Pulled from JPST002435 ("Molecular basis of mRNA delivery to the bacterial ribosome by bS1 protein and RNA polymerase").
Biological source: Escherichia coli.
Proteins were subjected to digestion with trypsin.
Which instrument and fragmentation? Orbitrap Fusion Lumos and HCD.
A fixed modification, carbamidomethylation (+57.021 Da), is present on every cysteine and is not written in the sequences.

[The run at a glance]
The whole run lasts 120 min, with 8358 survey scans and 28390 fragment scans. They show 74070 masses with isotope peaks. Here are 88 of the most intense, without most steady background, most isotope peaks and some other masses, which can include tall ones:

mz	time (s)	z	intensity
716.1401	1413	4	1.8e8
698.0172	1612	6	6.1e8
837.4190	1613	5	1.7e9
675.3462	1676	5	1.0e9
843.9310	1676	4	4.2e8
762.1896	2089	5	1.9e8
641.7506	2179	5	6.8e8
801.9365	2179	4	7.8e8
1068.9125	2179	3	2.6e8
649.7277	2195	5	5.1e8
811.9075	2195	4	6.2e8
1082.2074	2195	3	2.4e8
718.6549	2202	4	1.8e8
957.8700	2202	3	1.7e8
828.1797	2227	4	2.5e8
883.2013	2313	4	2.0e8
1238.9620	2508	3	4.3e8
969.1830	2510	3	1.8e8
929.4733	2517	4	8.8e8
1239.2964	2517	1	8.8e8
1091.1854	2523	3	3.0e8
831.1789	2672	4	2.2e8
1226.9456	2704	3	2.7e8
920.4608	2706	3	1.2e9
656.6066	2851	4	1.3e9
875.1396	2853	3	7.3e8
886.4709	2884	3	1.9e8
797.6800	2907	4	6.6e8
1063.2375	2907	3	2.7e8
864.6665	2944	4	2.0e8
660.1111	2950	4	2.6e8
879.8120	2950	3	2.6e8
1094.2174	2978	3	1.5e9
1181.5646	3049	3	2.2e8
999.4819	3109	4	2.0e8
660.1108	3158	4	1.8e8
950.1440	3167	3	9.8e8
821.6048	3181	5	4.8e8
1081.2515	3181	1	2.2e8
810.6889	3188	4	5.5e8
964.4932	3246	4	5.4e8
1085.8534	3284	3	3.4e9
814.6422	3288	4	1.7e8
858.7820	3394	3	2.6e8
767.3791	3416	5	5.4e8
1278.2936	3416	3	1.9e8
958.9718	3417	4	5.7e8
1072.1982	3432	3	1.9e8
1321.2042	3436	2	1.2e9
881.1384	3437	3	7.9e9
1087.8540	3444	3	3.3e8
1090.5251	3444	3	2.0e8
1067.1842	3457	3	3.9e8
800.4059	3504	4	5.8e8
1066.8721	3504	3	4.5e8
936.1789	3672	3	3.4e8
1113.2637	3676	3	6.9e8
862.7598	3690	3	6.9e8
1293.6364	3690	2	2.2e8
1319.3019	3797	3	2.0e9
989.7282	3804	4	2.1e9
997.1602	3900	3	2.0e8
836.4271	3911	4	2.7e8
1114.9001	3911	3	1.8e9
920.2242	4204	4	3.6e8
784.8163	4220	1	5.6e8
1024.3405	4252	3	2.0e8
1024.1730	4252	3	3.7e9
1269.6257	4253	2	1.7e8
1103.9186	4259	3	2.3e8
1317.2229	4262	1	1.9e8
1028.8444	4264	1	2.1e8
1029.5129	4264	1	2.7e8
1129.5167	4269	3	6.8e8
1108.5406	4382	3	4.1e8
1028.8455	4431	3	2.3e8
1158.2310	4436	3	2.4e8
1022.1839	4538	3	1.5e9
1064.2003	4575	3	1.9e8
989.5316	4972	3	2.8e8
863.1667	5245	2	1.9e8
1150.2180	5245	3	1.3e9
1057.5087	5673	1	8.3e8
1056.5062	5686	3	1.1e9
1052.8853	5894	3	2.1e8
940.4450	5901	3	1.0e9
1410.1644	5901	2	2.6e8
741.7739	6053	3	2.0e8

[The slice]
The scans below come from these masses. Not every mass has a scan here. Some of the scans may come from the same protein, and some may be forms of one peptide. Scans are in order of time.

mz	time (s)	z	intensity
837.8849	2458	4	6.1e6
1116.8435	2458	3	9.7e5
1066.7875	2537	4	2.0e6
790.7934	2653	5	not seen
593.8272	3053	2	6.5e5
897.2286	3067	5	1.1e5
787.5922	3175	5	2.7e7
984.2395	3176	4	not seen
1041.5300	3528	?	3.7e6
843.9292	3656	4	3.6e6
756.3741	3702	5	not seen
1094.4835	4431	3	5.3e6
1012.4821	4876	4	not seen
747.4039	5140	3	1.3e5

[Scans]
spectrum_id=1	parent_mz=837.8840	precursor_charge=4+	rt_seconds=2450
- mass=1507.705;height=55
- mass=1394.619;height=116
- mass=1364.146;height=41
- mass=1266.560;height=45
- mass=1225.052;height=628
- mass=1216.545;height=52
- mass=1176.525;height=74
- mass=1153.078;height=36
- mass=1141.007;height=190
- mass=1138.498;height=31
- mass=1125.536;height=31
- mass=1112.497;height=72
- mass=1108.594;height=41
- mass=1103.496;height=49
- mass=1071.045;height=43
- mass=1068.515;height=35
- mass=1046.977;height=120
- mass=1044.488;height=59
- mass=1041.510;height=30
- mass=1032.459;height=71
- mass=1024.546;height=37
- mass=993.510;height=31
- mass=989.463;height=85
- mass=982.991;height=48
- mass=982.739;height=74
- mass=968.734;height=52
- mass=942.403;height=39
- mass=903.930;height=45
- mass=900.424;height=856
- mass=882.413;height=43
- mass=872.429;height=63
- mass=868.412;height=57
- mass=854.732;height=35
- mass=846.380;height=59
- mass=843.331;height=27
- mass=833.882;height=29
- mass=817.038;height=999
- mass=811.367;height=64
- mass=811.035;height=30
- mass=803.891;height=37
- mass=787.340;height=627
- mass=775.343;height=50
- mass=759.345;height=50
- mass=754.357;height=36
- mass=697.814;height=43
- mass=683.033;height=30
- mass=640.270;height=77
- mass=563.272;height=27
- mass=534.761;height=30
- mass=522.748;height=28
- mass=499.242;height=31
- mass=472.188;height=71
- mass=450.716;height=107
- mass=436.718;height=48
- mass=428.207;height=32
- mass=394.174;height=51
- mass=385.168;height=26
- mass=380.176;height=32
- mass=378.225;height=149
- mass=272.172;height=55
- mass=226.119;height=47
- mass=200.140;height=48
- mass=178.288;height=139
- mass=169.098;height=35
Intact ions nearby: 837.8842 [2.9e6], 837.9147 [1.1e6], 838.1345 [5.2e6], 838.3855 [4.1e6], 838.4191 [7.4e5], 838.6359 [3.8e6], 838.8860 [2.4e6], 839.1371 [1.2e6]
Peak labels:
  775.343 y(7)
  846.380 y(8) +A
  1032.459 y(9) +W
  1103.496 y(10) +A
  1266.560 y(11) +Y
  1394.619 y(13) +GA
  697.814 y(13)^2
  1507.705 y(14) +I
  754.357 y(14)^2
  803.891 y(15)^2 +V
  868.412 y(16)^2 +E
  903.930 y(17)^2 +A
  989.463 y(19)^2 +GN
  1046.977 y(20)^2 +D
  1112.497 y(21)^2 +M
  1141.007 y(22)^2 +G
  1176.525 y(23)^2 +A
  1225.052 y(24)^2 +P
  817.038 y(24)^3
  854.732 y(25)^3 +I
  640.270 b(7)
  787.340 b(8) +F
  394.174 b(8)^2
  900.424 b(9) +I
  450.716 b(9)^2
  499.242 b(10)^2 +P
  1068.515 b(11) +A
  534.761 b(11)^2
  1125.536 b(12) +G
  563.272 b(12)^2
  1216.545 y(24)-17^2
  385.168 b(8)-18^2
  882.413 b(9)-18
  759.345 a(8)
  872.429 a(9)
  169.098 internal PA
  226.119 internal PAG
  472.188 internal PAGMD
Sequences that fit: {"AHEGSTGFIPAGMDGNAEVIGAYAWAHEMSSGK": 0.99}
Source protein: Phosphopentomutase (deoB, P0A6K8)

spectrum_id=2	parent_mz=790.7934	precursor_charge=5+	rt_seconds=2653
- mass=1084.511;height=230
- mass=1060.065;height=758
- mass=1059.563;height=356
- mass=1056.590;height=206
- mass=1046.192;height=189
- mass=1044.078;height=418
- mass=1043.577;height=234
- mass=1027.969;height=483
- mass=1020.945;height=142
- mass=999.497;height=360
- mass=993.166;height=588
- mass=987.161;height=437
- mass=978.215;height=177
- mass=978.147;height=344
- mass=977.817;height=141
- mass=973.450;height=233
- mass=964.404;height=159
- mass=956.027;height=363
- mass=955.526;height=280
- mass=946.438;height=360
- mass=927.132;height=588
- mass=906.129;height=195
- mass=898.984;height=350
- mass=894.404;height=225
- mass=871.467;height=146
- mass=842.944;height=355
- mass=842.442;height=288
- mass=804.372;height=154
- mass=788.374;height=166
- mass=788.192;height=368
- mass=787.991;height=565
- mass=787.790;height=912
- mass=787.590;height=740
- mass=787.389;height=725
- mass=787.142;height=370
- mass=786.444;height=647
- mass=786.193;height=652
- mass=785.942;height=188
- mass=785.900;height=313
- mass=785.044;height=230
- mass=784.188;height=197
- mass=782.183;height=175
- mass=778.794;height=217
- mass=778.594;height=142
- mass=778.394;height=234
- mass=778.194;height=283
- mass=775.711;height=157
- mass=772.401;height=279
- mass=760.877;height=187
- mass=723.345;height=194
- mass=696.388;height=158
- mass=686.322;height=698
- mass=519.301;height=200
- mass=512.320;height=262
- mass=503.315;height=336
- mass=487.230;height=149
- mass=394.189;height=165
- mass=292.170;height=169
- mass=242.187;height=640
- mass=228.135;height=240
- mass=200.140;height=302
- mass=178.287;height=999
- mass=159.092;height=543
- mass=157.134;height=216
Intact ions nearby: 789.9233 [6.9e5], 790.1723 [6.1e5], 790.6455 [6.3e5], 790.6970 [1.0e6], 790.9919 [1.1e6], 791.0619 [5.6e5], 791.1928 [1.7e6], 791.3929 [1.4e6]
Peak labels:
  686.322 y(6)
  394.189 y(7)^2 +T
  973.450 y(8) +W
  487.230 y(8)^2
  964.404 y(17)^2
  1020.945 y(18)^2 +L
  785.900 b(13)^2
  842.442 b(14)^2 +I
  898.984 b(15)^2 +L
  955.526 b(16)^2 +I
  927.132 b(24)^3
  993.166 b(26)^3 +PT
  787.389 prec-17^5
  159.092 Imm-W
  787.590 prec-17^5+i
  787.790 prec-17^5+2i
  787.991 prec-17^5+3i
  842.944 b(14)^2+i
  956.027 b(16)^2+i
Sequences that fit: {"RLPELM(+15.99)SLLRDDDILILTADHGCDPTWTGTDHTR": 0.90}
Source protein: Phosphopentomutase (deoB, P0A6K8)

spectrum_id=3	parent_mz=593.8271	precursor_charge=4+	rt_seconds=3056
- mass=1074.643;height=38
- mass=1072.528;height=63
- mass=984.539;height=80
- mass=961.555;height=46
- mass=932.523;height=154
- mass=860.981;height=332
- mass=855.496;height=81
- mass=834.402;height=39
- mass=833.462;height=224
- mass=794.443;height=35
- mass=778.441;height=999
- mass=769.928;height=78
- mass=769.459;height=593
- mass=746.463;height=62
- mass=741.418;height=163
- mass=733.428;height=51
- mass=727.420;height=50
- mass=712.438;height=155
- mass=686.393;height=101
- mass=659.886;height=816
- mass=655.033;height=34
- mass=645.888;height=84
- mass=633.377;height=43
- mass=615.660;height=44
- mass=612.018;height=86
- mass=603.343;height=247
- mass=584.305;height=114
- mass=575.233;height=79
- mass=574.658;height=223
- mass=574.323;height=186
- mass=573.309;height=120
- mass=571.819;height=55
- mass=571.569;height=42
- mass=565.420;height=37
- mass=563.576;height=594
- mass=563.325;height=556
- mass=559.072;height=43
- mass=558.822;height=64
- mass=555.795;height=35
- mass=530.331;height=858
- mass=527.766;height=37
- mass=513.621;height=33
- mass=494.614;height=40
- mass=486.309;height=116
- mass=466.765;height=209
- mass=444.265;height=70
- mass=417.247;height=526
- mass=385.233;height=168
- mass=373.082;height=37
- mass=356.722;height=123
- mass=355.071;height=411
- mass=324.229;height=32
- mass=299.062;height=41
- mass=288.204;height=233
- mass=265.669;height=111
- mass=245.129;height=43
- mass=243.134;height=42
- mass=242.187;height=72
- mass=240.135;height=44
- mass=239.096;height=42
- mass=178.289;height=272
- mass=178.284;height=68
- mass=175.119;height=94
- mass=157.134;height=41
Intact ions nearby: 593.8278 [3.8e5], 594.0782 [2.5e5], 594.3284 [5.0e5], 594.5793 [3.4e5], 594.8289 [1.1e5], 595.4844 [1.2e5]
Peak labels: none
Sequences that fit: unassigned

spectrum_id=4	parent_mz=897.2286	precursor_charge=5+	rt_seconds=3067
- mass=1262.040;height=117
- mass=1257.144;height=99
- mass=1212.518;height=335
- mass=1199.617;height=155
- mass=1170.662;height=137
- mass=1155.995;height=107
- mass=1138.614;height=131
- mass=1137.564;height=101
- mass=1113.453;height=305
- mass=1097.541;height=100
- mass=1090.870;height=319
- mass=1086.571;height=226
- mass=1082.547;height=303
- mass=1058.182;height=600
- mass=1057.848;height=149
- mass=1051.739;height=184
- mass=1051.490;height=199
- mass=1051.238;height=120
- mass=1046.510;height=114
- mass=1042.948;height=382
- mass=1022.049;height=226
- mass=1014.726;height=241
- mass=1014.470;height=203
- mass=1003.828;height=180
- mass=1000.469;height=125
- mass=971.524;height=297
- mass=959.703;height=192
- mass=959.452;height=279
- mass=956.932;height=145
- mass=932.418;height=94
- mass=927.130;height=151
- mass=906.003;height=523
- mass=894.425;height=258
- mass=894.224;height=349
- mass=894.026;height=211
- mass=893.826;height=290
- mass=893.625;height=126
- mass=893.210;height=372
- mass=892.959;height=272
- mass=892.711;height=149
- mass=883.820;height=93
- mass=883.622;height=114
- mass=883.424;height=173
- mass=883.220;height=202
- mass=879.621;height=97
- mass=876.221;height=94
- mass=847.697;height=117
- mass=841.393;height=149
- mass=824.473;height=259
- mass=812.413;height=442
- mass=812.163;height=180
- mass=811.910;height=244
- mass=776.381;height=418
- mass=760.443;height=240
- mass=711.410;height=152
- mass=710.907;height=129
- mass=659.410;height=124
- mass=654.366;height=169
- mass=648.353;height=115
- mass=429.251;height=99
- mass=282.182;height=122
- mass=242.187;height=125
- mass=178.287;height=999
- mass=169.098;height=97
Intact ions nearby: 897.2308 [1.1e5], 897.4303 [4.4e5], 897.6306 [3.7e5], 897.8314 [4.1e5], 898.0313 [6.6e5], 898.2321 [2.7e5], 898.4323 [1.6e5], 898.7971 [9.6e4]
Peak labels:
  659.410 y(7)
  1170.662 y(11)
  654.366 y(12)^2 +H
  710.907 y(13)^2 +L
  760.443 y(14)^2 +V
  824.473 y(15)^2 +Q
  906.003 y(16)^2 +Y
  971.524 y(17)^2 +M
  1022.049 y(18)^2 +T
  1086.571 y(19)^2 +E
  1199.617 y(21)^2 +PE
  1057.848 y(27)^3
  1090.870 y(28)^3 +V
  169.098 b(2) +AP
  282.182 b(3) +L
  429.251 b(4) +F
  1113.453 b(10)
  1212.518 b(11) +V
  1042.948 b(18)^2
  1155.995 b(20)^2 +PE
  1262.040 b(22)-18^2
  893.625 prec-18^5
  893.826 prec-17^5
  711.410 y(13)^2+i
  894.026 prec-17^5+i
  894.224 prec-17^5+2i
  894.425 prec-17^5+3i
Sequences that fit: {"APLFGYCCSGVVYTEHENPEETMYQVLHHQFVASALAVK": 0.90}
Source protein: 6-phospho-beta-glucosidase BglA (bglA, Q46829)

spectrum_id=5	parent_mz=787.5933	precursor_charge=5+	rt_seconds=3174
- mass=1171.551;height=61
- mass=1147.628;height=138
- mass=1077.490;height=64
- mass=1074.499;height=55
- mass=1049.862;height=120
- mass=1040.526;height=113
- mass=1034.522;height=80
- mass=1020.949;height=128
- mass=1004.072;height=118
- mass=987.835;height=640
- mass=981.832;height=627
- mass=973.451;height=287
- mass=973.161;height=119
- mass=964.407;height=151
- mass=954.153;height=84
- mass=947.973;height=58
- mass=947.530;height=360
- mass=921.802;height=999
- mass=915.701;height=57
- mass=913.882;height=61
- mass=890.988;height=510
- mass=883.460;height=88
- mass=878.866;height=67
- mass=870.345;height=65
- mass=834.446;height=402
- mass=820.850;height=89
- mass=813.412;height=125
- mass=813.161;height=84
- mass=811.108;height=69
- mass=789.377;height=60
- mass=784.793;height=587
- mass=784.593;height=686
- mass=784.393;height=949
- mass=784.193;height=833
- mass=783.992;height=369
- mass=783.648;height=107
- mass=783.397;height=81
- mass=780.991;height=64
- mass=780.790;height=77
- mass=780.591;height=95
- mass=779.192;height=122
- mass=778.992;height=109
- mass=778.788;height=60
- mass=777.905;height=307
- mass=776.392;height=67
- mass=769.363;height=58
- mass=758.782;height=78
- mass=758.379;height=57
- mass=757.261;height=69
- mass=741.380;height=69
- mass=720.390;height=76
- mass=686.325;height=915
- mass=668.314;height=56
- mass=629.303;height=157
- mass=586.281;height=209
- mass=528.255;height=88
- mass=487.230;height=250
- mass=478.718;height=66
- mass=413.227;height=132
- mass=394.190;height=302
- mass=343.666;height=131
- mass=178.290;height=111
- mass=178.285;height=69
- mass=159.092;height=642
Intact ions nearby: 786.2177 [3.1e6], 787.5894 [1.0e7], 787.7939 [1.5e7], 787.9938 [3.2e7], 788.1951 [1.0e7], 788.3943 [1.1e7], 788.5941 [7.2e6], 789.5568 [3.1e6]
Relative to scan 2, the neutral mass is about 16.00 Da lighter. The peaks in common include scan 2's y(6), y(7)^2, y(8), y(8)^2, y(17)^2 and y(18)^2. Shifted by that mass, divided by the ion's charge: that scan's b(13)^2 to 777.905, b(14)^2 to 834.446, b(15)^2 to 890.988, b(16)^2 to 947.530, b(24)^3 to 921.802.
Peak labels:
  413.227 y(3) +HTR
  528.255 y(4) +D
  629.303 y(5) +T
  686.325 y(6) +G
  343.666 y(6)^2
  394.190 y(7)^2 +T
  973.451 y(8) +W
  487.230 y(8)^2
  1074.499 y(9) +T
  1171.551 y(10) +P
  586.281 y(10)^2
  820.850 y(14)^2
  913.882 y(16)^2 +AD
  964.407 y(17)^2 +T
  1020.949 y(18)^2 +L
  1077.490 y(19)^2 +I
  720.390 b(12)^2
  777.905 b(13)^2 +D
  834.446 b(14)^2 +I
  890.988 b(15)^2 +L
  947.530 b(16)^2 +I
  1004.072 b(17)^2 +L
  1147.628 b(20)^2 +TAD
  811.108 b(21)^3 +H
  883.460 b(23)^3 +GC
  921.802 b(24)^3 +D
  954.153 b(25)^3 +P
  987.835 b(26)^3 +T
  1049.862 b(27)^3 +W
  668.314 y(6)-18
  769.363 y(7)-18
  478.718 y(8)-17^2
  783.992 prec-18^5
  784.193 prec-17^5
  159.092 Imm-W
  784.393 prec-17^5+i
  784.593 prec-17^5+2i
  784.793 prec-17^5+3i
Sequences that fit: {"RLPELMSLLRDDDILILTADHGCDPTWTGTDHTR": 0.99}
Source protein: Phosphopentomutase (deoB, P0A6K8)

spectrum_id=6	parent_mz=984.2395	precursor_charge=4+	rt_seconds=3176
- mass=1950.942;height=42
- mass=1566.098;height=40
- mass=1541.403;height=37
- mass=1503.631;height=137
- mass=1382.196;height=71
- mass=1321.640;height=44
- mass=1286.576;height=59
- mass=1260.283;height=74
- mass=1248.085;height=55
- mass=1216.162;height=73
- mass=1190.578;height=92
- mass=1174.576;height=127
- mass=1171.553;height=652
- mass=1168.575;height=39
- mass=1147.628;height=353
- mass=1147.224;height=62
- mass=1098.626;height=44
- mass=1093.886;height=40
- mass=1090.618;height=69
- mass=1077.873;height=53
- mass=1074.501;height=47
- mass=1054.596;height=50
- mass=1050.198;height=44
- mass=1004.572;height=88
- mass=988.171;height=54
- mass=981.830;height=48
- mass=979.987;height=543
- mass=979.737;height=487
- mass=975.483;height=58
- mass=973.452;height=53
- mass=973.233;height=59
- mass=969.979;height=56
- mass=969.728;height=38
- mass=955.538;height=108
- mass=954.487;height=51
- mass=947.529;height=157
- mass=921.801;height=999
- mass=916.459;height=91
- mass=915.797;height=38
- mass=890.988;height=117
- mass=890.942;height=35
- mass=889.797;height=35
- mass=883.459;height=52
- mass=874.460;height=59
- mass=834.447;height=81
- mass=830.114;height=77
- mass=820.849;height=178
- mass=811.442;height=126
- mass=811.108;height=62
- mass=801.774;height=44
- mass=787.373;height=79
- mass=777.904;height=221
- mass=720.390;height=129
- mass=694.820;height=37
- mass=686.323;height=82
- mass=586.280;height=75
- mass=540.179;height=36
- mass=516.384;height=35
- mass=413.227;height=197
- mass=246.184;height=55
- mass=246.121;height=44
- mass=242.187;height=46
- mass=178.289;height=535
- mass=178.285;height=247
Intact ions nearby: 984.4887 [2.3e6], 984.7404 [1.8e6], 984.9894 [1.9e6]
Same neutral mass as scan 5, at another charge and at about the same time. The peaks in common include that scan's b(24)^3, y(3), y(6), y(8), y(9), y(10), y(10)^2 and y(14)^2.
Peak labels:
  413.227 y(3) +HTR
  686.323 y(6) +GTD
  787.373 y(7) +T
  973.452 y(8) +W
  1074.501 y(9) +T
  1171.553 y(10) +P
  586.280 y(10)^2
  1286.576 y(11) +D
  1503.631 y(13) +GC
  820.849 y(14)^2 +H
  1190.578 y(21)^2
  1248.085 y(22)^2 +D
  720.390 b(12)^2
  777.904 b(13)^2 +D
  834.447 b(14)^2 +I
  890.988 b(15)^2 +L
  947.529 b(16)^2 +I
  1054.596 b(18)^2 +LT
  1147.628 b(20)^2 +AD
  1216.162 b(21)^2 +H
  811.108 b(21)^3
  830.114 b(22)^3 +G
  883.459 b(23)^3 +C
  1382.196 b(24)^2 +D
  921.801 b(24)^3
  1174.576 b(31)^3
  979.737 prec-18^4
  979.987 prec-17^4
  811.442 b(21)^3+i
Sequences that fit: {"RLPELMSLLRDDDILILTADHGCDPTWTGTDHTR": 0.90}
Source protein: Phosphopentomutase (deoB, P0A6K8)

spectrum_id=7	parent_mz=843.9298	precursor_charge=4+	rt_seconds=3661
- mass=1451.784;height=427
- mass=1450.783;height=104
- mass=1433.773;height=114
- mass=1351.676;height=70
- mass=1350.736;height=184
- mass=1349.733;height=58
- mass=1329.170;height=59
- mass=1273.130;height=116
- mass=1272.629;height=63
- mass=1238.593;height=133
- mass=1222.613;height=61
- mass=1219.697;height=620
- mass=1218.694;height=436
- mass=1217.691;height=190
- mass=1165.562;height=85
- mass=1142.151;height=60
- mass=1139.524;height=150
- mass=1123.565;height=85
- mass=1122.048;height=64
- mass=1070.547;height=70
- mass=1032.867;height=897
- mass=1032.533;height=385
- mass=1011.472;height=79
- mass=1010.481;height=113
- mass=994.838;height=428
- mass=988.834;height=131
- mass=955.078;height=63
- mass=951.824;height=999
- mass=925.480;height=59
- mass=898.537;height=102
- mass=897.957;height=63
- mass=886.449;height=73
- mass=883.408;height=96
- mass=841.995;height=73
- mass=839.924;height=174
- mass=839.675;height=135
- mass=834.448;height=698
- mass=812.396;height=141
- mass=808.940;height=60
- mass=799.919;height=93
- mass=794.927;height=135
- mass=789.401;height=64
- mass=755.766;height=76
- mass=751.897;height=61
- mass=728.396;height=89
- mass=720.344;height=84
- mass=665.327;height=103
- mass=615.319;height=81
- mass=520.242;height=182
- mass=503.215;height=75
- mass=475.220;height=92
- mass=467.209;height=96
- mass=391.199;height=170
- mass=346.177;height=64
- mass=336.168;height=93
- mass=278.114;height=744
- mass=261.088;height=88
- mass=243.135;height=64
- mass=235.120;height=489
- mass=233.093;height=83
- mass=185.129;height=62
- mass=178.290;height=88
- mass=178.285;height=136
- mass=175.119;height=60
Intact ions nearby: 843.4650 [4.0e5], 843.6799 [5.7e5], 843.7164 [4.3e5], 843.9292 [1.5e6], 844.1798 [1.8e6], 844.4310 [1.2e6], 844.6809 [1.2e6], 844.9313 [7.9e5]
Peak labels:
  175.119 y(1) +R
  720.344 y(6)
  883.408 y(7) +Y
  1011.472 y(8) +Q
  1139.524 y(9) +Q
  1238.593 y(10) +V
  1351.676 y(11) +L
  1122.048 y(18)^2
  1165.562 y(19)^2 +S
  1272.629 y(21)^2 +TL
  1329.170 y(22)^2 +I
  951.824 y(24)^3 +PV
  994.838 y(25)^3 +E
  1032.533 y(26)^3 +I
  1070.547 y(27)^3 +N
  278.114 b(2) +YN
  391.199 b(3) +I
  520.242 b(4) +E
  886.449 b(15)^2
  261.088 b(2)-17
  503.215 b(4)-17
  839.675 prec-17^4
  839.924 prec-17^4+i
  1032.867 y(26)^3+i
  1273.130 y(21)^2+i
Sequences that fit: {"YNIEPVITLSHFEMPLHLVQQYGSWTNR": 0.99}
Source protein: 6-phospho-beta-glucosidase BglA (bglA, Q46829)

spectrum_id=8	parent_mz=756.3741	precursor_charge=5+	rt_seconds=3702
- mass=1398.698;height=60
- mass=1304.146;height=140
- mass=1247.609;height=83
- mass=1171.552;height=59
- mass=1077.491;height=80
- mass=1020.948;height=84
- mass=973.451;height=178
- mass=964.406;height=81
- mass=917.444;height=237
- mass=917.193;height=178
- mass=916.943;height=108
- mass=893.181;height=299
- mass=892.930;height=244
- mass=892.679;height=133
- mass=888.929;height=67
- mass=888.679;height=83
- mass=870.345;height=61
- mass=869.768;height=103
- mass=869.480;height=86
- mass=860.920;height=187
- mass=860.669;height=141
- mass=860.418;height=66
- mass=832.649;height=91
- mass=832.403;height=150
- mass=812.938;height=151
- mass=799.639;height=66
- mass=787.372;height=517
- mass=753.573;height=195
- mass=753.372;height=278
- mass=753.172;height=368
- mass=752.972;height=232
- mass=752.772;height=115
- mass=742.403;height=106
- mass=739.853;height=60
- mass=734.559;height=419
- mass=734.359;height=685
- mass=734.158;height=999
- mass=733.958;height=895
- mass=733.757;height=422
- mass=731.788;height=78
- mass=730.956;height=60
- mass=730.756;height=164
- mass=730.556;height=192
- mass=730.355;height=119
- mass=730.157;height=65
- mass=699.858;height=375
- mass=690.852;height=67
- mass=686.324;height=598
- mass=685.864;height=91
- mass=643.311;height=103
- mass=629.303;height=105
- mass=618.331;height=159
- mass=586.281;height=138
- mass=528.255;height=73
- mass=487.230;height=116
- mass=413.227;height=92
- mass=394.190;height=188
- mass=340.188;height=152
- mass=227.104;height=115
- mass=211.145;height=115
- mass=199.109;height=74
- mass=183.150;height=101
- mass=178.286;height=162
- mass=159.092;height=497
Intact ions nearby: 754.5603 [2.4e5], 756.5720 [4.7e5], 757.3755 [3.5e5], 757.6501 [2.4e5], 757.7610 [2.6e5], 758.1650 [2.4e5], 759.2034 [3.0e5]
Compared with scan 6, the neutral mass is about 156.09 Da lighter. The peaks in common include that scan's y(3), y(6), y(7), y(8), y(10) and y(10)^2. Moved by the same mass, divided by the ion's charge: scan 6's b(13)^2 to 699.858 (b(12)^2 here), b(15)^2 to 812.938 (b(14)^2 here), b(16)^2 to 869.480 (b(15)^2 here), b(24)^2 to 1304.146 (b(23)^2 here), b(24)^3 to 869.768 (b(23)^3 here).
Peak labels:
  413.227 y(3) +HTR
  528.255 y(4) +D
  629.303 y(5) +T
  686.324 y(6) +G
  787.372 y(7) +T
  394.190 y(7)^2
  973.451 y(8) +W
  487.230 y(8)^2
  1171.552 y(10) +PT
  586.281 y(10)^2
  964.406 y(17)^2
  1020.948 y(18)^2 +L
  1077.491 y(19)^2 +I
  832.403 y(22)^3 +DIL
  733.757 y(32)^5
  211.145 b(2) +LP
  340.188 b(3) +E
  1398.698 b(12)
  699.858 b(12)^2
  812.938 b(14)^2 +IL
  869.480 b(15)^2 +I
  1304.146 b(23)^2
  869.768 b(23)^3
  690.852 b(12)-18^2
  183.150 a(2)
  752.772 prec-18^5
  752.972 prec-17^5
  159.092 Imm-W
  733.958 y(32)^5+i
  734.158 y(32)^5+2i
  734.359 y(32)^5+3i
  753.172 prec-17^5+i
  753.372 prec-17^5+2i
  753.573 prec-17^5+3i
Sequences that fit: {"LPELMSLLRDDDILILTADHGCDPTWTGTDHTR": 0.90}
Source protein: Phosphopentomutase (deoB, P0A6K8)

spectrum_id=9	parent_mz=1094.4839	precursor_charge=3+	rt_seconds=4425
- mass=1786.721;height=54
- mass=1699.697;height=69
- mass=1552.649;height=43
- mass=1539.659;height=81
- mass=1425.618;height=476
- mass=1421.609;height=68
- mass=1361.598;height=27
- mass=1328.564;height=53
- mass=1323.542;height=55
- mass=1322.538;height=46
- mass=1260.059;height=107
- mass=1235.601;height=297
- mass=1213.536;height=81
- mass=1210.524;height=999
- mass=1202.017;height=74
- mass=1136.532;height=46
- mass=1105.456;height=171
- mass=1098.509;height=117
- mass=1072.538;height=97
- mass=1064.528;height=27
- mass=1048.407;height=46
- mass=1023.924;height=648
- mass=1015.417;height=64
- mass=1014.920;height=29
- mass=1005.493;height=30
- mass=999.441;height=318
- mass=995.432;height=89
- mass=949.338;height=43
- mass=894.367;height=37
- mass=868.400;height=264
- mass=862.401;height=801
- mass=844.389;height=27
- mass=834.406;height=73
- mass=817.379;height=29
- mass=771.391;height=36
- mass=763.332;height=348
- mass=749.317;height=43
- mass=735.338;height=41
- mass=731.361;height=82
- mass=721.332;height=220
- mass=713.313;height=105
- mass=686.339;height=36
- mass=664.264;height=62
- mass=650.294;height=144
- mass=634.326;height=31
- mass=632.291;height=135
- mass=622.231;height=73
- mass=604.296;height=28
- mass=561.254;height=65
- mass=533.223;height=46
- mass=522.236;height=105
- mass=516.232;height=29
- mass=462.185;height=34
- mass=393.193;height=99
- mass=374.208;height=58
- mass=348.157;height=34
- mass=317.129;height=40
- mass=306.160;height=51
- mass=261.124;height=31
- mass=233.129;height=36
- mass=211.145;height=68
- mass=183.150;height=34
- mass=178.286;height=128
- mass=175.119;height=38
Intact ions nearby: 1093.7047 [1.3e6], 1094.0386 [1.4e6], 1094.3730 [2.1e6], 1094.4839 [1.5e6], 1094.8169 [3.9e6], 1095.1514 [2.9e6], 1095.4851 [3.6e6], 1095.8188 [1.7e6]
Peak labels:
  175.119 y(1) +R
  306.160 y(2) +M
  393.193 y(3) +S
  522.236 y(4) +E
  650.294 y(5) +Q
  721.332 y(6) +A
  868.400 y(7) +F
  999.441 y(8) +M
  1098.509 y(9) +V
  1213.536 y(10) +D
  1328.564 y(11) +D
  1425.618 y(12) +P
  713.313 y(12)^2
  1539.659 y(13) +N
  1699.697 y(14) +C
  1786.721 y(15) +S
  1023.924 y(17)^2 +PY
  1105.456 y(18)^2 +Y
  1210.524 y(20)^2 +PL
  1260.059 y(21)^2 +V
  317.129 b(3) +VGC
  561.254 b(5) +ML
  632.291 b(6) +A
  763.332 b(7) +M
  862.401 b(8) +V
  1072.538 b(10) +PL
  1235.601 b(11) +Y
  1014.920 y(17)-18^2
  1015.417 y(17)-17^2
  1202.017 y(20)-17^2
  844.389 b(8)-18
  604.296 a(6)
  735.338 a(7)
  834.406 a(8)
  183.150 internal PL-28
  211.145 internal PL
  233.129 internal YP-28
  261.124 internal YP
  348.157 internal PYS
  374.208 internal PLY
  462.185 internal GCML
  622.231 internal PYSCN
  634.326 internal PLYPY
Sequences that fit: {"VGCMLAMVPLYPYSCNPDDVMFAQESMR": 0.99}
Source protein: 6-phospho-beta-glucosidase BglA (bglA, Q46829)

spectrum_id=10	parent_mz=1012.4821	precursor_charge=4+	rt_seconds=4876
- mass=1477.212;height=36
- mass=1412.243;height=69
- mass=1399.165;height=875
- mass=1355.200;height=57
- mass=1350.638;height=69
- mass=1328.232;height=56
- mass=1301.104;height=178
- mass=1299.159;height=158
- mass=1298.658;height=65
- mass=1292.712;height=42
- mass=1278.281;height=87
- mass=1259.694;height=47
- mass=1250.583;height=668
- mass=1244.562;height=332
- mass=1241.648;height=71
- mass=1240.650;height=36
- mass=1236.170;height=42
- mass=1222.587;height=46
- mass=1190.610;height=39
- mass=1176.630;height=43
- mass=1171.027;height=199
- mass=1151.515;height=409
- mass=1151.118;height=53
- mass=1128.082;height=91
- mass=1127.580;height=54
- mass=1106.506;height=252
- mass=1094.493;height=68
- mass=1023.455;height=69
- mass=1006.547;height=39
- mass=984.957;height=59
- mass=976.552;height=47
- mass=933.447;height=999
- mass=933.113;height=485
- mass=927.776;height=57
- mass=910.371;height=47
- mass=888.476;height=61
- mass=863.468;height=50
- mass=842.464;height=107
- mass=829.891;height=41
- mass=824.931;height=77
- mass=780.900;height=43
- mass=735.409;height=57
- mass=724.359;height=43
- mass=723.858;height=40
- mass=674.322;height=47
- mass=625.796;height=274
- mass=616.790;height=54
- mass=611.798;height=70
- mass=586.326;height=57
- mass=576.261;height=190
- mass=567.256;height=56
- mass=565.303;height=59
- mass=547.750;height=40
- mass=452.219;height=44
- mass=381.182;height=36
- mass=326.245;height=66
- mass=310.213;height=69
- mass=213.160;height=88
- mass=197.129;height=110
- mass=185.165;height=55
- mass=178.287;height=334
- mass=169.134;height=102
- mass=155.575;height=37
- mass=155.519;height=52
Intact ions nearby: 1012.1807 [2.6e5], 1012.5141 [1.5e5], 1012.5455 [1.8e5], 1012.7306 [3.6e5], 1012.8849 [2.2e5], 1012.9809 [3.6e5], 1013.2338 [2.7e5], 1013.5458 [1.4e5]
Peak labels:
  842.464 y(7)
  1190.610 y(10) +NSF
  829.891 y(14)^2
  984.957 y(16)^2 +YF
  1106.506 y(18)^2 +WG
  1171.027 y(19)^2 +E
  1244.562 y(20)^2 +F
  1301.104 y(21)^2 +L
  1350.638 y(22)^2 +V
  1399.165 y(23)^2 +P
  933.113 y(23)^3
  1477.212 y(25)^2 +GV
  910.371 b(8)
  1023.455 b(9) +I
  1094.493 b(10) +A
  547.750 b(10)^2
  1151.515 b(11) +G
  576.261 b(11)^2
  1250.583 b(12) +V
  625.796 b(12)^2
  674.322 b(13)^2 +P
  723.858 b(14)^2 +V
  567.256 b(11)-18^2
  616.790 b(12)-18^2
  1222.587 a(12)
  169.134 internal VP-28
  197.129 internal VP
  310.213 internal PVL
  586.326 internal PVLFE
  724.359 b(14)^2+i
  933.447 y(23)^3+i
Sequences that fit: {"DTPSGHWEIAGVPVLFEWGYFSDHENSFPQELLDK": 0.90}
Source protein: Phosphopentomutase (deoB, P0A6K8)
Probable co-eluting peptide: VLLLDNLSDYIKPGMSVEAIQGIIASM(+15.99)K, charge 3, m/z 1012.21; its peaks: b(2) 213.160, b(3) 326.245, y(3) 381.182, y(4) 452.219, y(5) 565.303, y(7) 735.409, y(8) 863.468, y(9) 976.552, y(11) 1176.630, b(11) 1259.694

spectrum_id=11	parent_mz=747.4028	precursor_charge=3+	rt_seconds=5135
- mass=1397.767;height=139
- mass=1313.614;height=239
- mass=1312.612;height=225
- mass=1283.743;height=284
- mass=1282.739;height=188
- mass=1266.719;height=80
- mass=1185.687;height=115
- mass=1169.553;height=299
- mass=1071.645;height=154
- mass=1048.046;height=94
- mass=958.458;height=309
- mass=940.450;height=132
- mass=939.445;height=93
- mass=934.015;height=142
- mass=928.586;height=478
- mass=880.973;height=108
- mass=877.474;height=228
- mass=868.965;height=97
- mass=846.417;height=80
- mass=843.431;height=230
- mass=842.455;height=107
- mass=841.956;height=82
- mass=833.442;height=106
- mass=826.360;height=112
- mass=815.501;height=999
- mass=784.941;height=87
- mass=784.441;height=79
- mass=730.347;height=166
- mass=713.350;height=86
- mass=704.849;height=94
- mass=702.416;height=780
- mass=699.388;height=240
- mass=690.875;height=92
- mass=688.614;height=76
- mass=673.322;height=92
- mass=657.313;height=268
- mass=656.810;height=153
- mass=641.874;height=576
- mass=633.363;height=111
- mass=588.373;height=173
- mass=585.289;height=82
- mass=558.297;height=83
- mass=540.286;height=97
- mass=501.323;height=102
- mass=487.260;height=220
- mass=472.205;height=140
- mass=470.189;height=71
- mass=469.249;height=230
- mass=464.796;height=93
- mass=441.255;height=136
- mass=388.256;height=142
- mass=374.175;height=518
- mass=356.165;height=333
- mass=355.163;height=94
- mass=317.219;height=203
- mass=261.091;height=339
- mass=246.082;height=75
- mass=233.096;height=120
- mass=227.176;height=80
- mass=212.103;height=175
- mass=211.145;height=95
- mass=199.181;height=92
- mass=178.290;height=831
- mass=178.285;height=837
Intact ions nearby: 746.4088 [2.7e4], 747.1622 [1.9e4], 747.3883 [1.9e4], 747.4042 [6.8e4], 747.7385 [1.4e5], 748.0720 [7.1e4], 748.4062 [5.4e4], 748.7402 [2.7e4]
Peak labels:
  317.219 y(3) +AVK
  388.256 y(4) +A
  588.373 y(6) +SL
  702.416 y(7) +N
  815.501 y(8) +L
  928.586 y(9) +L
  464.796 y(9)^2
  1071.645 y(10) +E(+14.02)
  1185.687 y(11) +N
  1282.739 y(12) +P
  641.874 y(12)^2
  1397.767 y(13) +D
  699.388 y(13)^2
  784.441 y(15)^2 +GI
  841.956 y(16)^2 +D
  877.474 y(17)^2 +A
  934.015 y(18)^2 +I
  261.091 b(2) +EM
  374.175 b(3) +L
  487.260 b(4) +I
  558.297 b(5) +A
  673.322 b(6) +D
  730.347 b(7) +G
  843.431 b(8) +I
  958.458 b(9) +D
  1169.553 b(11) +PN
  1312.612 b(12) +E(+14.02)
  633.363 y(12)-17^2
  690.875 y(13)-17^2
  833.442 y(16)-17^2
  868.965 y(17)-17^2
  356.165 b(3)-18
  469.249 b(4)-18
  540.286 b(5)-18
  940.450 b(9)-18
  233.096 a(2)
  199.181 internal LI-28
  212.103 internal PN
  227.176 internal LI
  355.163 internal PNE(+14.02)
  470.189 internal DPNE(+14.02)
  784.941 y(15)^2+i
  842.455 y(16)^2+i
  1283.743 y(12)+i
  1313.614 b(12)+i
Sequences that fit: {"EMLIADGIDPNE(+14.02)LLNSLAAVK": 0.90}
Source protein: DNA-binding protein H-NS (hns, P0ACG0)

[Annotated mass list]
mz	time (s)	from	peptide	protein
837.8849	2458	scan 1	AHEGSTGFIPAGMDGNAEVIGAYAWAHEMSSGK	deoB
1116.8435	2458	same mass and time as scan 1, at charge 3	AHEGSTGFIPAGMDGNAEVIGAYAWAHEMSSGK	deoB
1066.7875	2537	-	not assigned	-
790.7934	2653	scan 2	RLPELM(+15.99)SLLRDDDILILTADHGCDPTWTGTDHTR	deoB
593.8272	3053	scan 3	not assigned	-
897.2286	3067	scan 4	APLFGYCCSGVVYTEHENPEETMYQVLHHQFVASALAVK	bglA
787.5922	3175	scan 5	RLPELMSLLRDDDILILTADHGCDPTWTGTDHTR	deoB
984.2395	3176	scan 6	RLPELMSLLRDDDILILTADHGCDPTWTGTDHTR	deoB
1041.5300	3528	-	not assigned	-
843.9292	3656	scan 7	YNIEPVITLSHFEMPLHLVQQYGSWTNR	bglA
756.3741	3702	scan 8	LPELMSLLRDDDILILTADHGCDPTWTGTDHTR	deoB
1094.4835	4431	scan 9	VGCMLAMVPLYPYSCNPDDVMFAQESMR	bglA
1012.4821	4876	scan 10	DTPSGHWEIAGVPVLFEWGYFSDHENSFPQELLDK	deoB
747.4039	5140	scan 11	EMLIADGIDPNE(+14.02)LLNSLAAVK	hns

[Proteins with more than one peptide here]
- Scans 1, 2, 5, 6, 8 and 10: 4 peptides of Phosphopentomutase (deoB, P0A6K8). These scans cover residues 64-131 and 328-361 of its 407 residues.
- Scans 4, 7 and 9: 3 peptides of 6-phospho-beta-glucosidase BglA (bglA, Q46829). These scans cover residues 124-151, 189-227 and 238-265 of its 479 residues.